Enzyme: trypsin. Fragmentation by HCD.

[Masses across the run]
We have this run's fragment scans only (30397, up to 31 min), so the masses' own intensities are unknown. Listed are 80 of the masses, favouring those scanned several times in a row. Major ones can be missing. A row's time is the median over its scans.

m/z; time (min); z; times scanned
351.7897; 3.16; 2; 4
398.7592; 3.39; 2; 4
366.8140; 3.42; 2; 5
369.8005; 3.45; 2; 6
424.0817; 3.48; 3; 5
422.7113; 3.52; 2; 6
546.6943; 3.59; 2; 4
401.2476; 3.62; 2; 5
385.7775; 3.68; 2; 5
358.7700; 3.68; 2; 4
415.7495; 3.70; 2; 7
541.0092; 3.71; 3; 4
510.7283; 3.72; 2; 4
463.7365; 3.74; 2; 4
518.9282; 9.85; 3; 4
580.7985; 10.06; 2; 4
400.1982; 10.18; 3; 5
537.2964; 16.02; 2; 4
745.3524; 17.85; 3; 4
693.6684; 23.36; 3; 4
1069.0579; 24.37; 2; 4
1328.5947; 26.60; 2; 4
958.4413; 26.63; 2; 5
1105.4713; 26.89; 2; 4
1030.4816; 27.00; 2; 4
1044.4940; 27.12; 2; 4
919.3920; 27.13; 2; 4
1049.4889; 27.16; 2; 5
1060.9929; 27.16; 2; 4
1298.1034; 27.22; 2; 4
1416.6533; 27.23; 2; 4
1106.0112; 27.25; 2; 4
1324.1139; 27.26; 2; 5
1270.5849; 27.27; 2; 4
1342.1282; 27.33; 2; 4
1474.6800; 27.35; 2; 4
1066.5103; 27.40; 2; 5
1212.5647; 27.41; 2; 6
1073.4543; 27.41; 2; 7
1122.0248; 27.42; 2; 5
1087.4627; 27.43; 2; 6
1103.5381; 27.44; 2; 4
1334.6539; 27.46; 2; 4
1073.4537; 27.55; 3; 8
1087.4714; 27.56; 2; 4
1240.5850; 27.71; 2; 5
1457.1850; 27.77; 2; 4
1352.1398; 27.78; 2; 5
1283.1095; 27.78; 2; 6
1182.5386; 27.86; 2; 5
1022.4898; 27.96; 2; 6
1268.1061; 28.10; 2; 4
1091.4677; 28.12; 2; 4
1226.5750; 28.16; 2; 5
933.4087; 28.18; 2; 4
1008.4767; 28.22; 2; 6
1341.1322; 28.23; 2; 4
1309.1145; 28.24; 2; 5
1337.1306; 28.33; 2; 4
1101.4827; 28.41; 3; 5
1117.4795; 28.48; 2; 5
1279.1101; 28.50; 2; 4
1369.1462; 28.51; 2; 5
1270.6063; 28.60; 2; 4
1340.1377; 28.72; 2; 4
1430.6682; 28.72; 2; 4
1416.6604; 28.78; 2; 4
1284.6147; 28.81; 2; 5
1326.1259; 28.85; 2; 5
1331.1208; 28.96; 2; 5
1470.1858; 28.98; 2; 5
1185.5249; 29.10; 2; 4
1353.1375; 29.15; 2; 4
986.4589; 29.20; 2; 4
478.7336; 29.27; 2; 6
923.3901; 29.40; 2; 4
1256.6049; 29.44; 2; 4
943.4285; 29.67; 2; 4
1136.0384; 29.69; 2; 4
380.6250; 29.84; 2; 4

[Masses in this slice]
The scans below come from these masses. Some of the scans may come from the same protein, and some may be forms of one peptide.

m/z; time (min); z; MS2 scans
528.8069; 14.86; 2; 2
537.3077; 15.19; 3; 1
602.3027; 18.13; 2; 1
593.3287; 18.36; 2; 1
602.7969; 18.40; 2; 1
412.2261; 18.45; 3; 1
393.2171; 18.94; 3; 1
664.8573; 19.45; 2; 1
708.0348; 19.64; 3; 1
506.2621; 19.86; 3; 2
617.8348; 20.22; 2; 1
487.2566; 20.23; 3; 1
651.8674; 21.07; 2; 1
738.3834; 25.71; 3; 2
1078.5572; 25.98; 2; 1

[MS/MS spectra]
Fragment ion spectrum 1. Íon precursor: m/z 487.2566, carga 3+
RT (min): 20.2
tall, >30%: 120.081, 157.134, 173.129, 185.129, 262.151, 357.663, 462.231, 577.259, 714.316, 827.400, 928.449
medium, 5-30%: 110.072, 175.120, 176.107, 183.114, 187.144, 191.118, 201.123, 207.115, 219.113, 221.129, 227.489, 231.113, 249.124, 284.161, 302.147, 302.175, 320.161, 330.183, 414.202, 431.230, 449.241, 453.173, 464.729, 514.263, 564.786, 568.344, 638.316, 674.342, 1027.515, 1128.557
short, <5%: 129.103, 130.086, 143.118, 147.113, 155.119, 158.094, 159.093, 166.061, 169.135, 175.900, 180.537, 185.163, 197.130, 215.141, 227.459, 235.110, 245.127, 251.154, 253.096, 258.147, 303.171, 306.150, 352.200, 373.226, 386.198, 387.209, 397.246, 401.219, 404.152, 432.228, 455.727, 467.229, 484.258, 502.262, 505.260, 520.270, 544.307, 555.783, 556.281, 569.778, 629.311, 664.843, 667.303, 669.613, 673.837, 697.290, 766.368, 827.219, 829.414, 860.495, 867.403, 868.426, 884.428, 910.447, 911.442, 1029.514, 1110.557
Interpretation: LAFTVTIHDAESR
Confidence: 0.99
Peaks accounted for: 110.07 = H immonium | 120.08 = F immonium | 157.13 = a2 | 158.09 = y1-NH3 | 173.13 = int. TV-CO | 175.12 = y1 | 183.11 = int. TV-H2O | 185.13 = b2 | 187.14 = int. TI-CO | 191.12 = int. AF-CO | 197.13 = int. TI-H2O | 201.12 = int. TV | 215.14 = int. TI | 219.11 = int. AF | 221.13 = int. FT-CO | 231.11 = int. FT-H2O | 245.13 = y2-NH3 | 249.12 = int. FT | 262.15 = y2 | 302.15 = int. AFT-H2O | 320.16 = int. AFT | 352.20 = int. TIH | 357.66 = y6^2 | 414.20 = y7^2 | 449.24 = int. FTVT | 453.17 = int. HDAE | 455.73 = y8-H2O^2 | 462.23 = y4 | 464.73 = y8^2 | 467.23 = int. TIHD | 505.26 = y9-H2O^2 | 514.26 = y9^2 | 555.78 = y10-H2O^2 | 556.28 = y10-H2O^2 13C | 564.79 = y10^2 | 577.26 = y5 | 629.31 = y11-H2O^2 | 638.32 = y11^2 | 673.84 = y12^2 | 674.34 = y12^2 13C | 697.29 = y6-NH3 | 714.32 = y6 | 827.40 = y7 | 910.45 = y8-H2O | 928.45 = y8 | 1027.52 = y9 | 1110.56 = y10-H2O | 1128.56 = y10

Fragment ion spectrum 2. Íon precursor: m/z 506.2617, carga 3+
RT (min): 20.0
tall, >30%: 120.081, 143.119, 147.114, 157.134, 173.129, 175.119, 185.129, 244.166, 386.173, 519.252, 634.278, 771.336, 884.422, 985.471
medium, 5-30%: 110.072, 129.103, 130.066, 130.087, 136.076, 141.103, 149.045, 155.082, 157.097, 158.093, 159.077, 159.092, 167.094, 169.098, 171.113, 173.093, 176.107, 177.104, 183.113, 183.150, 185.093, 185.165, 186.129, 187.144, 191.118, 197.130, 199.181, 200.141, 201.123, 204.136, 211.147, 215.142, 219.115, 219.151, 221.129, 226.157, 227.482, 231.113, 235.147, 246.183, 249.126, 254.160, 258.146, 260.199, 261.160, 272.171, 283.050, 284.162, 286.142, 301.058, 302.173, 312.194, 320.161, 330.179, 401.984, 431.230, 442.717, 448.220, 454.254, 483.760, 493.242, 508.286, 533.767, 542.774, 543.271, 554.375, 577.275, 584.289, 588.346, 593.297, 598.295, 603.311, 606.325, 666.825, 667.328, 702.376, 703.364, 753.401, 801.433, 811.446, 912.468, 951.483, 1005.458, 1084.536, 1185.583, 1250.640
Compared with scan 1, this peptide measures about 57.02 Da heavier. Shared peaks include scan 1's b2 and y1. Moved by the same mass, divided by the ion's charge: that scan's y4 to 519.25, y5 to 634.28, y6 to 771.34, y6^2 to 386.17, y7 to 884.42.
Interpretation: LAFTVTIHDAE(+57.02)SR
Confidence: 0.75
Peaks accounted for: 110.07 = H immonium | 120.08 = F immonium | 157.13 = a2 | 158.09 = y1-NH3 | 173.13 = int. TV-CO | 175.12 = y1 | 183.11 = int. TV-H2O | 185.13 = b2 | 191.12 = int. AF-CO | 201.12 = int. TV | 219.12 = int. AF | 221.13 = int. FT-CO | 231.11 = int. FT-H2O | 249.13 = int. FT | 284.16 = int. TVT-H2O | 302.17 = int. TVT | 320.16 = int. AFT | 386.17 = y6^2 | 442.72 = y7^2 | 448.22 = y3 | 493.24 = y8^2 | 519.25 = y4 | 533.77 = y9-H2O^2 | 542.77 = y9^2 | 543.27 = y9^2 13C | 584.29 = y10-H2O^2 | 593.30 = y10^2 | 634.28 = y5 | 666.83 = y11^2 | 667.33 = y11^2 13C | 771.34 = y6 | 884.42 = y7 | 985.47 = y8 | 1084.54 = y9 | 1185.58 = y10

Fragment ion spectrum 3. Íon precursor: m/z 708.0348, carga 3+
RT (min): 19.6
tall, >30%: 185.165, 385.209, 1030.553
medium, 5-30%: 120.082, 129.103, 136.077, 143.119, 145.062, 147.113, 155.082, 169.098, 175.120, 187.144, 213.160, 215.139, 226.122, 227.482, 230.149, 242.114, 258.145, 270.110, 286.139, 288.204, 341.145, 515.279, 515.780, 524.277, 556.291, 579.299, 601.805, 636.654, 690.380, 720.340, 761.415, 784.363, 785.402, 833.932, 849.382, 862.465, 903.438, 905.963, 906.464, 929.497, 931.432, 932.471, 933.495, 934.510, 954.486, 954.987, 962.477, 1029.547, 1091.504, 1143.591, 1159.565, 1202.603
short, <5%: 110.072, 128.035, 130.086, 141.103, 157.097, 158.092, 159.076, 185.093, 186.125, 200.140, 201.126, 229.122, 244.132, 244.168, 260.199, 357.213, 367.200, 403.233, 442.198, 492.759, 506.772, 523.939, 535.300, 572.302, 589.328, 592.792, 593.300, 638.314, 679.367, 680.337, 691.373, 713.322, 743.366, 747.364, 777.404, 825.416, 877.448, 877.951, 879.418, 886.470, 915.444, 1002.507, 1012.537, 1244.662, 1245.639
Interpretation: TIPGSPPDLTNPPKGDAFAAR
Confidence: 0.99
Peaks accounted for: 120.08 = F immonium | 158.09 = y1-NH3 | 175.12 = y1 | 187.14 = a2 | 215.14 = b2 | 242.11 = int. PGS | 515.28 = y10^2 | 535.30 = y5 | 572.30 = y11^2 | 638.31 = int. PPDLTN | 679.37 = y13^2 | 747.36 = b8-H2O | 785.40 = y15^2 | 825.42 = y16-NH3^2 | 833.93 = y16^2 | 877.45 = y17^2 | 877.95 = y17^2 13C | 905.96 = y18^2 | 906.46 = y18^2 13C | 954.49 = y19^2 | 954.99 = y19^2 13C | 1002.51 = y20-NH3^2 | 1029.55 = y10 | 1143.59 = y11

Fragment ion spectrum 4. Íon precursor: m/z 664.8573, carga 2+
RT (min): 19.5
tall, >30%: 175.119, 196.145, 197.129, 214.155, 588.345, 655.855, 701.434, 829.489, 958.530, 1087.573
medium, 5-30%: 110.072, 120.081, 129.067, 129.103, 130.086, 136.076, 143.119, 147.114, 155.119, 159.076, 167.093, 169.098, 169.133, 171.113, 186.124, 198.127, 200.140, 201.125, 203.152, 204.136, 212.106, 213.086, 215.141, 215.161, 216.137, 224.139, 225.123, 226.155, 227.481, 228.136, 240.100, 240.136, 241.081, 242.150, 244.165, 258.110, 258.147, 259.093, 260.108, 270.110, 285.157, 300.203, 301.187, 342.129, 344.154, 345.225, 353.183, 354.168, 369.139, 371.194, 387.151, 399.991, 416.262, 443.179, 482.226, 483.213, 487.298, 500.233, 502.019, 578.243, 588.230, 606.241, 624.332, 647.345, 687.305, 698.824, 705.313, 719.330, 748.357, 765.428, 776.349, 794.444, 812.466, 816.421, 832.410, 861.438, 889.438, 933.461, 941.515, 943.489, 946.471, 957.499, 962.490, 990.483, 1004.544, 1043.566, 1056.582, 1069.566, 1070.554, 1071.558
Interpretation: QIEEQLTAAGLR
Confidence: 0.90
Peaks accounted for: 129.07 = int. AG | 143.12 = int. GL-CO | 171.11 = int. GL | 175.12 = y1 | 197.13 = int. LT-H2O | 214.16 = a2 | 215.14 = int. LT | 224.14 = b2-H2O | 225.12 = b2-NH3 | 240.10 = int. EQ-H2O | 241.08 = int. EE-H2O | 242.15 = b2 | 258.11 = int. EQ | 259.09 = int. EE | 345.23 = y3 | 353.18 = b3-H2O | 354.17 = b3-NH3 | 369.14 = int. EEQ-H2O | 371.19 = b3 | 387.15 = int. EEQ | 416.26 = y4 | 482.23 = b4-H2O | 483.21 = b4-NH3 | 487.30 = y5 | 500.23 = b4 | 588.35 = y6 | 655.86 = precursor-H2O^2 | 701.43 = y7 | 812.47 = y8-NH3 | 829.49 = y8 | 941.52 = y9-NH3 | 958.53 = y9 | 1069.57 = y10-H2O | 1070.55 = y10-NH3 | 1087.57 = y10

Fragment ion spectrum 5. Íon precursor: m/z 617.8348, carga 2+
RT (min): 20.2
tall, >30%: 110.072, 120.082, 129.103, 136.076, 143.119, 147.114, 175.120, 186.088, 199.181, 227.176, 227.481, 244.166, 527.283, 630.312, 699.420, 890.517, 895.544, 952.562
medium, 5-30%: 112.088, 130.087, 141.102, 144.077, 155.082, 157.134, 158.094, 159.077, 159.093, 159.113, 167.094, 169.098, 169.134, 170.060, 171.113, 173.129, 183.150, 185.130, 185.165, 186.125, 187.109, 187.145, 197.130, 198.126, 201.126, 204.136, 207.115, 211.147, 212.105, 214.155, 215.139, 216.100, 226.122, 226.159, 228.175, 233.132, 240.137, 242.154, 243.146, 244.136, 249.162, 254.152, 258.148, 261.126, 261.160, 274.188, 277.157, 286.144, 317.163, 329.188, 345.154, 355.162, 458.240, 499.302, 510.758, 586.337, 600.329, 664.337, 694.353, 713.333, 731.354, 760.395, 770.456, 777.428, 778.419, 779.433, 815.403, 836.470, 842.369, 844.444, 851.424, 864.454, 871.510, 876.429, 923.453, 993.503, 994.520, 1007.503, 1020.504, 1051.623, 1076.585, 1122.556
Interpretation: (+57.02)-TWLLHPDAPK
Confidence: 0.90
Peaks accounted for: 110.07 = H immonium | 129.10 = y1-H2O | 130.09 = y1-NH3 | 147.11 = y1 | 159.08 = b1 | 159.09 = W immonium | 244.17 = y2 | 317.16 = a2 | 345.15 = b2 | 458.24 = b3 | 527.28 = y5 | 664.34 = y6 | 760.40 = y7-NH3 | 777.43 = y7 | 890.52 = y8 | 1076.59 = y9

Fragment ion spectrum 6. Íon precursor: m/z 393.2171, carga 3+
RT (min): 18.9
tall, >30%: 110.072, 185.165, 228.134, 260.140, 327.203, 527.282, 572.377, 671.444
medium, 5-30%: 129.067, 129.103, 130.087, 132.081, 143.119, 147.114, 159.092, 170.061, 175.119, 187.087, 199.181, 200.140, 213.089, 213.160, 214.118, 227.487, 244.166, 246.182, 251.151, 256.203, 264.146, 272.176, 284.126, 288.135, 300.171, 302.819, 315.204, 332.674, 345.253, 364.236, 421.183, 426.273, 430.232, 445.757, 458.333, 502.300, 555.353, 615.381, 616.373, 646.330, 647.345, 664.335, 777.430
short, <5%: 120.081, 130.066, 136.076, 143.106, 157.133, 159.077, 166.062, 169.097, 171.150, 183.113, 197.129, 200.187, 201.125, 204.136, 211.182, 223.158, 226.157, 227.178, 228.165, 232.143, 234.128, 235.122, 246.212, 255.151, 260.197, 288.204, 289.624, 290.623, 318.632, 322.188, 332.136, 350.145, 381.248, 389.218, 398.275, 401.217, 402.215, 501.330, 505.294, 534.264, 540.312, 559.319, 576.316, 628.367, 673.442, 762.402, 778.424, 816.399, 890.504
Relative to scan 5, the neutral mass is about 57.03 Da lighter. Recurring here: scan 5's y1, y2, y5, y6, y7 and y8. Shifted by that mass: that scan's b2 to 288.14, b3 to 401.22.
Interpretation: TWLLHPDAPK
Confidence: 0.99
Peaks accounted for: 110.07 = H immonium | 129.10 = y1-H2O | 130.09 = y1-NH3 | 147.11 = y1 | 159.09 = W immonium | 226.16 = y2-H2O | 244.17 = y2 | 260.14 = a2 | 264.15 = y5^2 | 284.13 = int. PDA | 288.14 = b2 | 315.20 = y3 | 332.67 = y6^2 | 350.15 = int. HPD | 364.24 = int. LLH | 389.22 = y7^2 | 401.22 = b3 | 421.18 = int. HPDA | 430.23 = y4 | 445.76 = y8^2 | 527.28 = y5 | 646.33 = y6-H2O | 664.34 = y6 | 777.43 = y7 | 890.50 = y8

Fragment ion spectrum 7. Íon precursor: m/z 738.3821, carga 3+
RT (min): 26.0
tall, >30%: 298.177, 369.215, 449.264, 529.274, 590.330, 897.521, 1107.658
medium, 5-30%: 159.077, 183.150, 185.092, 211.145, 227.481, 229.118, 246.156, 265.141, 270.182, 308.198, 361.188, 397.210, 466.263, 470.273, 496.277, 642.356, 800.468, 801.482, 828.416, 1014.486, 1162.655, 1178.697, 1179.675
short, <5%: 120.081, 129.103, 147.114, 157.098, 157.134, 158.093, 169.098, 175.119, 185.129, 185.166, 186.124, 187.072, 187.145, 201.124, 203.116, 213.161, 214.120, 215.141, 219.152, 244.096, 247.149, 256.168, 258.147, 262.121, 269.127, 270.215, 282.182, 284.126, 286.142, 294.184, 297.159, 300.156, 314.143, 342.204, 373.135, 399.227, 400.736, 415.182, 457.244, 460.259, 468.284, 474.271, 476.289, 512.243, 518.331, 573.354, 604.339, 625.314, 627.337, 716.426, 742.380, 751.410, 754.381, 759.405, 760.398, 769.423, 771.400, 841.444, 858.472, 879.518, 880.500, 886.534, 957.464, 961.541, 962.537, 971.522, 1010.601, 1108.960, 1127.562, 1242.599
Interpretation: VFNVLGEVIDLGE(+57.02)EIPADAR
Confidence: 0.40
Not ruled out: VFNVLGEVIDLGEE(+57.02)IPADAR, 0.30
These differ only in where the modification sits.
Peaks accounted for (first sequence): 120.08 = F immonium | 158.09 = y1-NH3 | 175.12 = y1 | 219.15 = a2 | 246.16 = y2 | 265.14 = y5^2 | 361.19 = b3 | 460.26 = b4 | 512.24 = y5-NH3 | 529.27 = y5 | 642.36 = y6 | 742.38 = b7-NH3 | 754.38 = y7-NH3 | 759.41 = b7 | 771.40 = y7 | 841.44 = b8-NH3 | 858.47 = b8 | 957.46 = y8 | 1014.49 = y9 | 1127.56 = y10 | 1242.60 = y11

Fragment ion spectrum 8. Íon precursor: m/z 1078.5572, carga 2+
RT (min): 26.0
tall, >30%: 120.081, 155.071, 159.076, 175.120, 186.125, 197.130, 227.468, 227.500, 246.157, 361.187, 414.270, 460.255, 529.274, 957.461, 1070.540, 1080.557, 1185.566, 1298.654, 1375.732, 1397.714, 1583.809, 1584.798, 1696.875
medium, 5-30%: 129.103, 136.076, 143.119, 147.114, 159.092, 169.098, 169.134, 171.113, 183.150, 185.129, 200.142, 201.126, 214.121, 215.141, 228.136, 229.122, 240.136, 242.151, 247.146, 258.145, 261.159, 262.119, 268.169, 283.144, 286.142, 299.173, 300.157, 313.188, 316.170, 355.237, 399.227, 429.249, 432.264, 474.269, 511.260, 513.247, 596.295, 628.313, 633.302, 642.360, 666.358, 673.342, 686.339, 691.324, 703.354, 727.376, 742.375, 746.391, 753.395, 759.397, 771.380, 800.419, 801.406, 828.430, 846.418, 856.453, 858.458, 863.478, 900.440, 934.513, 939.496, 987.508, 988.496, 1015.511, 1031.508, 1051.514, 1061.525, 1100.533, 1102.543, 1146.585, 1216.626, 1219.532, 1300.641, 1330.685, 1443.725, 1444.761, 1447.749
Interpretation: VFNVLGEVIDLGEEIPADAR
Confidence: 0.90
Peaks accounted for: 120.08 = F immonium | 175.12 = y1 | 246.16 = y2 | 247.15 = b2 | 286.14 = int. GEV | 300.16 = int. LGE | 361.19 = b3 | 432.26 = a4 | 460.26 = b4 | 474.27 = int. FNVL | 511.26 = y5-H2O | 529.27 = y5 | 642.36 = y6 | 742.38 = b7-NH3 | 753.40 = y7-H2O | 759.40 = b7 | 858.46 = b8 | 900.44 = y8 | 957.46 = y9 | 1070.54 = y10 | 1185.57 = y11 | 1298.65 = y12 | 1397.71 = y13 | 1583.81 = y15 | 1696.88 = y16

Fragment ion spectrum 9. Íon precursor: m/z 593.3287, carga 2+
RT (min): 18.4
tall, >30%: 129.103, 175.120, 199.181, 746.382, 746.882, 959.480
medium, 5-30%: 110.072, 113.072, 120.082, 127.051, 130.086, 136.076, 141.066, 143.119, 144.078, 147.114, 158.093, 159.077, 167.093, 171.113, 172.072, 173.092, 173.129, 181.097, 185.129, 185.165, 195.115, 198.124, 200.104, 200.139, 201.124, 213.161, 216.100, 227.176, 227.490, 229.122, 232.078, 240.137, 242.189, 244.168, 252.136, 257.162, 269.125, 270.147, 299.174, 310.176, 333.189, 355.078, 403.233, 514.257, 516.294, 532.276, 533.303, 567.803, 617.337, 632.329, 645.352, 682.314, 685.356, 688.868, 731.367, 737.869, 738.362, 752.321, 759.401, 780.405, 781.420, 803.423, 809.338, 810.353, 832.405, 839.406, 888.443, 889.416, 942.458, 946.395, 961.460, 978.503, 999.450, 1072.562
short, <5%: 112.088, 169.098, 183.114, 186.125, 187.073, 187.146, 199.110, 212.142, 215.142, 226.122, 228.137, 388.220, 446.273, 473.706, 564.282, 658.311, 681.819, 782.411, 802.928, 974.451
Interpretation: IIAENLEVER
Confidence: 0.99
Peaks accounted for: 112.09 = R-NH3 immonium | 158.09 = y1-NH3 | 175.12 = y1 | 199.18 = a2 | 227.18 = b2 | 403.23 = y3 | 532.28 = y4 | 645.35 = y5 | 759.40 = y6 | 888.44 = y7 | 942.46 = y8-NH3 | 959.48 = y8 | 1072.56 = y9

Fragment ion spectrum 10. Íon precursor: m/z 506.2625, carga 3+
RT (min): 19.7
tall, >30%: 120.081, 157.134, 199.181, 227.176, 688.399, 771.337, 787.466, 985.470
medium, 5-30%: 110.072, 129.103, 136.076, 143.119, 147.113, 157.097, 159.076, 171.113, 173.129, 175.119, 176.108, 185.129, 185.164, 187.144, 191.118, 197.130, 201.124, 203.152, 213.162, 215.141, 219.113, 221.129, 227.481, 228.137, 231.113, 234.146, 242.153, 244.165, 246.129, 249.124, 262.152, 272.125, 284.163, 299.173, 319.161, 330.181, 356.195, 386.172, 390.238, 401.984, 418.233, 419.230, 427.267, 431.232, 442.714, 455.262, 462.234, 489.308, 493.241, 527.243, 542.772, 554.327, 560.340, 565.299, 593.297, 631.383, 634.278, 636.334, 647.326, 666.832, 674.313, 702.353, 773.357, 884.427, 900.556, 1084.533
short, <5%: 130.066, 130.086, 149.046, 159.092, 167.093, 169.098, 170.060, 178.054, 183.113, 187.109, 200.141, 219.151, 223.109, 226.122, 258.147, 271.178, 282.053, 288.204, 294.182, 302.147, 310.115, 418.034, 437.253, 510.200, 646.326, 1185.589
Relative to scan 1, the neutral mass is about 57.02 Da heavier. Recurring here: that scan's b2, y1, y2 and y4. Shifted by that mass, divided by the ion's charge: scan 1's y5 to 634.28, y6 to 771.34, y6^2 to 386.17, y7 to 884.43, y7^2 to 442.71.
Interpretation: LAFTVTIHD(+57.02)AESR
Confidence: 0.85
Peaks accounted for: 110.07 = H immonium | 120.08 = F immonium | 157.13 = a2 | 175.12 = y1 | 185.13 = b2 | 223.11 = y4-NH3^2 | 262.15 = y2 | 386.17 = y6^2 | 419.23 = int. AFTV | 442.71 = y7^2 | 462.23 = y4 | 493.24 = y8^2 | 542.77 = y9^2 | 593.30 = y10^2 | 634.28 = y5 | 666.83 = y11^2 | 702.35 = y12^2 | 771.34 = y6 | 884.43 = y7 | 985.47 = y8 | 1084.53 = y9 | 1185.59 = y10

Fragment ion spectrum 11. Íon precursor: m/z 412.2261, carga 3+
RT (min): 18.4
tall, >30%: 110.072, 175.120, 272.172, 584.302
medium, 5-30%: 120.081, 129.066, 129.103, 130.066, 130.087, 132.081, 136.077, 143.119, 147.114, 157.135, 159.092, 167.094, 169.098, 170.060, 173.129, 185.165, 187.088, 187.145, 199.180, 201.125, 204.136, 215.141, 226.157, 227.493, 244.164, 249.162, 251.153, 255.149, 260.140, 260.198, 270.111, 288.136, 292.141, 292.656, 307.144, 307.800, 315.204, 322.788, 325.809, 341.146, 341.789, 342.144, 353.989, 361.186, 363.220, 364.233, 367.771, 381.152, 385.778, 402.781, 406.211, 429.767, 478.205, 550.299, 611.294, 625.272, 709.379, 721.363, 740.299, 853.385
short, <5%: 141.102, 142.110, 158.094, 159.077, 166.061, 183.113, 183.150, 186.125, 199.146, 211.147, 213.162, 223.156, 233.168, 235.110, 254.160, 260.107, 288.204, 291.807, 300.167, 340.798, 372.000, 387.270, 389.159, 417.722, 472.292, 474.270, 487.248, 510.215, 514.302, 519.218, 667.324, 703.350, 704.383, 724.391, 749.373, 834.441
Against scan 6, the neutral mass is about 57.03 Da heavier. The peaks in common include scan 6's b2, y1, y2 and y3. Moved by the same mass, divided by the ion's charge: that scan's y4 to 487.25, y5 to 584.30, y5^2 to 292.66, y6 to 721.36, y6^2 to 361.19.
Interpretation: TWLLHPD(+57.02)APK
Confidence: 0.75
Peaks accounted for: 110.07 = H immonium | 129.10 = y1-H2O | 130.09 = y1-NH3 | 147.11 = y1 | 159.09 = W immonium | 226.16 = y2-H2O | 244.16 = y2 | 260.14 = a2 | 288.14 = b2 | 292.66 = y5^2 | 315.20 = y3 | 341.15 = int. PD(+57.02)A | 361.19 = y6^2 | 364.23 = int. LLH | 417.72 = y7^2 | 474.27 = y8^2 | 478.21 = int. HPD(+57.02)A | 487.25 = y4 | 514.30 = b4 | 584.30 = y5 | 703.35 = y6-H2O | 721.36 = y6 | 834.44 = y7

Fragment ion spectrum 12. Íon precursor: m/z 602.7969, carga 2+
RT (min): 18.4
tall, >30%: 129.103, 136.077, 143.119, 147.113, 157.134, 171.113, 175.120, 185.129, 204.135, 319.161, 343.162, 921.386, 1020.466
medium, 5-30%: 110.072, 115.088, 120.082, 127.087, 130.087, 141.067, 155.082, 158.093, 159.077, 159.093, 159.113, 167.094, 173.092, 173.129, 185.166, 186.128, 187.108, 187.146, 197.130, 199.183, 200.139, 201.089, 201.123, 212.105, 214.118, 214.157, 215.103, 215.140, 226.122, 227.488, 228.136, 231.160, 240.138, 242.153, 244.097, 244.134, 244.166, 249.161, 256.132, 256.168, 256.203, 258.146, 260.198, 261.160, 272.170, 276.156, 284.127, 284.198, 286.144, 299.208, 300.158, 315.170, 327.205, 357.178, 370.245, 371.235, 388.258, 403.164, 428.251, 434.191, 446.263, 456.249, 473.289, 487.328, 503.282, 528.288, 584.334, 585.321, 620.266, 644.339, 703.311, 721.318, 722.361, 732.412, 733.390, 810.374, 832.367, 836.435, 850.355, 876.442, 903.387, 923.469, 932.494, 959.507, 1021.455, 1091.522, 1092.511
Interpretation: LAVAETWDN(+0.98)GK
Confidence: 0.99
Peaks accounted for: 129.10 = y1-H2O | 130.09 = y1-NH3 | 147.11 = y1 | 157.13 = a2 | 159.09 = W immonium | 185.13 = b2 | 187.11 = y2-NH3 | 204.14 = y2 | 256.20 = a3 | 284.20 = b3 | 300.16 = int. VAE | 319.16 = y3 | 403.16 = int. TWD | 434.19 = y4 | 585.32 = b6 | 620.27 = y5 | 703.31 = y6-H2O | 721.32 = y6 | 850.36 = y7 | 903.39 = y8-H2O | 921.39 = y8 | 1020.47 = y9

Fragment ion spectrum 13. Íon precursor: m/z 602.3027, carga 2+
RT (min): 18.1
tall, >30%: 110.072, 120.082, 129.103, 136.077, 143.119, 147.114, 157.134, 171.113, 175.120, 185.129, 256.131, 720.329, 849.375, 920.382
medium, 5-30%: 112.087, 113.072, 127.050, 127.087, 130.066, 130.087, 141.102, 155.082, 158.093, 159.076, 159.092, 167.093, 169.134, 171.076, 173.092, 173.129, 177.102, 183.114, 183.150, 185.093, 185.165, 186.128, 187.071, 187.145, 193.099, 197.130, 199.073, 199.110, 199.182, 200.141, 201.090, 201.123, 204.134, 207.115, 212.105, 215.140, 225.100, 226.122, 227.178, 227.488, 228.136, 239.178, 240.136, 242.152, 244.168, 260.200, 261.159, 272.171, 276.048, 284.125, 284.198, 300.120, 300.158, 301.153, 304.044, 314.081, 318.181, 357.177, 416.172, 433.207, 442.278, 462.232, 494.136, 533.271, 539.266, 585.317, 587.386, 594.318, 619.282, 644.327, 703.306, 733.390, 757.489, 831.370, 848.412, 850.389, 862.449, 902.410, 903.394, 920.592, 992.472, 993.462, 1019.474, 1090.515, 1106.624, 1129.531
Relative to scan 12, the neutral mass is about 0.99 Da lighter. Recurring here: that scan's b2, b3, b6, y1 and y2. Moved by the same mass: that scan's y3 to 318.18, y4 to 433.21, y5 to 619.28, y6 to 720.33, y7 to 849.38.
Interpretation: LAVAETWDNGK
Confidence: 0.99
Peaks accounted for: 129.10 = y1-H2O | 130.09 = y1-NH3 | 147.11 = y1 | 157.13 = a2 | 159.09 = W immonium | 185.13 = b2 | 204.13 = y2 | 242.15 = int. AVA | 284.20 = b3 | 300.16 = int. VAE | 301.15 = y3-NH3 | 318.18 = y3 | 416.17 = y4-NH3 | 433.21 = y4 | 585.32 = b6 | 619.28 = y5 | 703.31 = y6-NH3 | 720.33 = y6 | 831.37 = y7-H2O | 849.38 = y7 | 902.41 = y8-H2O | 903.39 = y8-NH3 | 1019.47 = y9 | 1090.52 = y10

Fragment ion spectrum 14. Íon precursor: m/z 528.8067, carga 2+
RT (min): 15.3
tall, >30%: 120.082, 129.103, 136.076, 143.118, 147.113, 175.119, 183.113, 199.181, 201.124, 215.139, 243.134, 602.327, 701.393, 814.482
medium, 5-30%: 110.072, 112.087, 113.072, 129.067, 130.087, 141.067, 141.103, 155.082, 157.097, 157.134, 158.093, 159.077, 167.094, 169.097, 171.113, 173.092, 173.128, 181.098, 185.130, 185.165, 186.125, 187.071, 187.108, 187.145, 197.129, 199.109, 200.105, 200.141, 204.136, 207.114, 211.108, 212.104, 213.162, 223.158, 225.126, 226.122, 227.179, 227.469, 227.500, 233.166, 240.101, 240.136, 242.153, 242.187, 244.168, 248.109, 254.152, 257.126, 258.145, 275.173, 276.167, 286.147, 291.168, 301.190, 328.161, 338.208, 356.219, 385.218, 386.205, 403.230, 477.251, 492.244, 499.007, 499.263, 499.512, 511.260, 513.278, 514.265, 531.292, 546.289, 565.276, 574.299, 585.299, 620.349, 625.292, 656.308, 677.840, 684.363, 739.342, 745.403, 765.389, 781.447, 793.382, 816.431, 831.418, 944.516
Interpretation: ELLVAQQQK
Confidence: 0.99
Peaks accounted for: 129.10 = y1-H2O | 130.09 = y1-NH3 | 147.11 = y1 | 215.14 = a2 | 225.13 = b2-H2O | 243.13 = b2 | 258.15 = y2-NH3 | 275.17 = y2 | 328.16 = int. AQQ | 338.21 = b3-H2O | 356.22 = b3 | 385.22 = y3-H2O | 386.21 = y3-NH3 | 403.23 = y3 | 513.28 = y4-H2O | 514.27 = y4-NH3 | 531.29 = y4 | 585.30 = y5-NH3 | 602.33 = y5 | 684.36 = y6-NH3 | 701.39 = y6 | 814.48 = y7

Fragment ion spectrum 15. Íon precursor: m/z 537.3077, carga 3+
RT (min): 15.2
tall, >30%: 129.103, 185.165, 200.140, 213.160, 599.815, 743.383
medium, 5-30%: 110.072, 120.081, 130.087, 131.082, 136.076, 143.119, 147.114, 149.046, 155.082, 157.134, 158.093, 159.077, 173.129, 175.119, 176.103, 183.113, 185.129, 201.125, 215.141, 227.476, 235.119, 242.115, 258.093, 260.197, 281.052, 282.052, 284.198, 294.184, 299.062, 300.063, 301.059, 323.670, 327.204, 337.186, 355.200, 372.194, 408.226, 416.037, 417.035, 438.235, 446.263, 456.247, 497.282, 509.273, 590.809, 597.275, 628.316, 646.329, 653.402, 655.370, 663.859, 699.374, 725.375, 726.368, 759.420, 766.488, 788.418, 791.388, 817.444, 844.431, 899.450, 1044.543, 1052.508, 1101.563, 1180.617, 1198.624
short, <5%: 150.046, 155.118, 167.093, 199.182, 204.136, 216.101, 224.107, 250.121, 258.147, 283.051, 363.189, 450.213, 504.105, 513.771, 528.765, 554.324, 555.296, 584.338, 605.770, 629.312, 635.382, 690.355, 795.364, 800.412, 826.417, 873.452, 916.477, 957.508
Interpretation: VLAKPGSITPHTNFK
Confidence: 0.99
Peaks accounted for: 110.07 = H immonium | 120.08 = F immonium | 129.10 = y1-H2O | 130.09 = y1-NH3 | 147.11 = y1 | 155.08 = int. PG | 157.13 = int. LA-CO | 173.13 = int. SI-CO | 183.11 = int. SI-H2O | 185.13 = int. LA | 185.17 = a2 | 200.14 = int. AK | 201.13 = int. SI | 213.16 = b2 | 215.14 = int. IT | 235.12 = int. PH | 242.12 = int. PGS | 258.15 = int. GSI | 284.20 = b3 | 294.18 = y2 | 323.67 = y5^2 | 327.20 = b7^2 | 355.20 = int. PGSI | 363.19 = y6-H2O^2 | 372.19 = y6^2 | 408.23 = y3 | 450.21 = int. PHTN | 456.25 = int. PGSIT | 509.27 = y4 | 513.77 = y9-H2O^2 | 590.81 = y11-H2O^2 | 597.28 = int. PHTNF | 599.82 = y11^2 | 628.32 = y5-H2O | 629.31 = y5-NH3 | 635.38 = b7-H2O | 646.33 = y5 | 653.40 = b7 | 663.86 = y12^2 | 699.37 = y13^2 | 725.38 = y6-H2O | 726.37 = y6-NH3 | 743.38 = y6 | 766.49 = b8 | 826.42 = y7-H2O | 844.43 = y7 | 957.51 = y8 | 1044.54 = y9 | 1101.56 = y10 | 1180.62 = y11-H2O | 1198.62 = y11

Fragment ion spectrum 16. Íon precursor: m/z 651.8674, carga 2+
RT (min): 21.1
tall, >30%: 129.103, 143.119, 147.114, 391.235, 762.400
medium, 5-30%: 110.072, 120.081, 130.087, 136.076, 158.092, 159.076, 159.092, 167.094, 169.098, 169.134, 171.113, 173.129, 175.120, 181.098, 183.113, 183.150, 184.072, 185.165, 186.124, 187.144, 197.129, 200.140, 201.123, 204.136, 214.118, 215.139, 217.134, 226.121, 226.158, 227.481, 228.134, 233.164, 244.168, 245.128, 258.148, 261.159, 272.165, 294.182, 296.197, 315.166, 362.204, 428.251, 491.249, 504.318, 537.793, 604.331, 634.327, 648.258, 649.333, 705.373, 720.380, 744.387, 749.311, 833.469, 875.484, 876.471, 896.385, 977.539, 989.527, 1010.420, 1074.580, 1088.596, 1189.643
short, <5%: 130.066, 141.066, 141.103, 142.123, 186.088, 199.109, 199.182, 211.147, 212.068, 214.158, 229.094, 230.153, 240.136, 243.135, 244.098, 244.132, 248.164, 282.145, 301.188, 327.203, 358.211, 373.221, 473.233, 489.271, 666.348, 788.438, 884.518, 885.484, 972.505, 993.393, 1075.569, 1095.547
Interpretation: ITVNIGTIEGGTK
Confidence: 0.99
Peaks accounted for: 129.10 = y1-H2O | 130.09 = y1-NH3 | 147.11 = y1 | 187.14 = a2 | 197.13 = b2-H2O | 215.14 = b2 | 230.15 = y2-H2O | 248.16 = y2 | 296.20 = b3-H2O | 315.17 = int. TVN | 327.20 = int. VNI | 362.20 = y4 | 428.25 = b4 | 473.23 = y5-H2O | 491.25 = y5 | 604.33 = y6 | 705.37 = y7 | 744.39 = y8-H2O | 762.40 = y8 | 875.48 = y9 | 972.51 = y10-NH3 | 989.53 = y10 | 1088.60 = y11 | 1189.64 = y12

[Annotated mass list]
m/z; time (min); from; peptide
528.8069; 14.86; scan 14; ELLVAQQQK
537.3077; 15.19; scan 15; VLAKPGSITPHTNFK
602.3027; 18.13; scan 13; LAVAETWDNGK
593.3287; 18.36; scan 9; IIAENLEVER
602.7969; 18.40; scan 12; LAVAETWDN(+0.98)GK
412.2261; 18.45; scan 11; TWLLHPD(+57.02)APK (uncertain)
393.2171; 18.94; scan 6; TWLLHPDAPK
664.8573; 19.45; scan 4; QIEEQLTAAGLR
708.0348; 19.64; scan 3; TIPGSPPDLTNPPKGDAFAAR
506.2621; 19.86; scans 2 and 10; LAFTVTIHD(+57.02)AESR
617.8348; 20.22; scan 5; (+57.02)-TWLLHPDAPK
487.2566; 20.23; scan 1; LAFTVTIHDAESR
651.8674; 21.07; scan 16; ITVNIGTIEGGTK
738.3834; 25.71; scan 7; VFNVLGEVIDLGE(+57.02)EIPADAR (only a guess)
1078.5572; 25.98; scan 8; VFNVLGEVIDLGEEIPADAR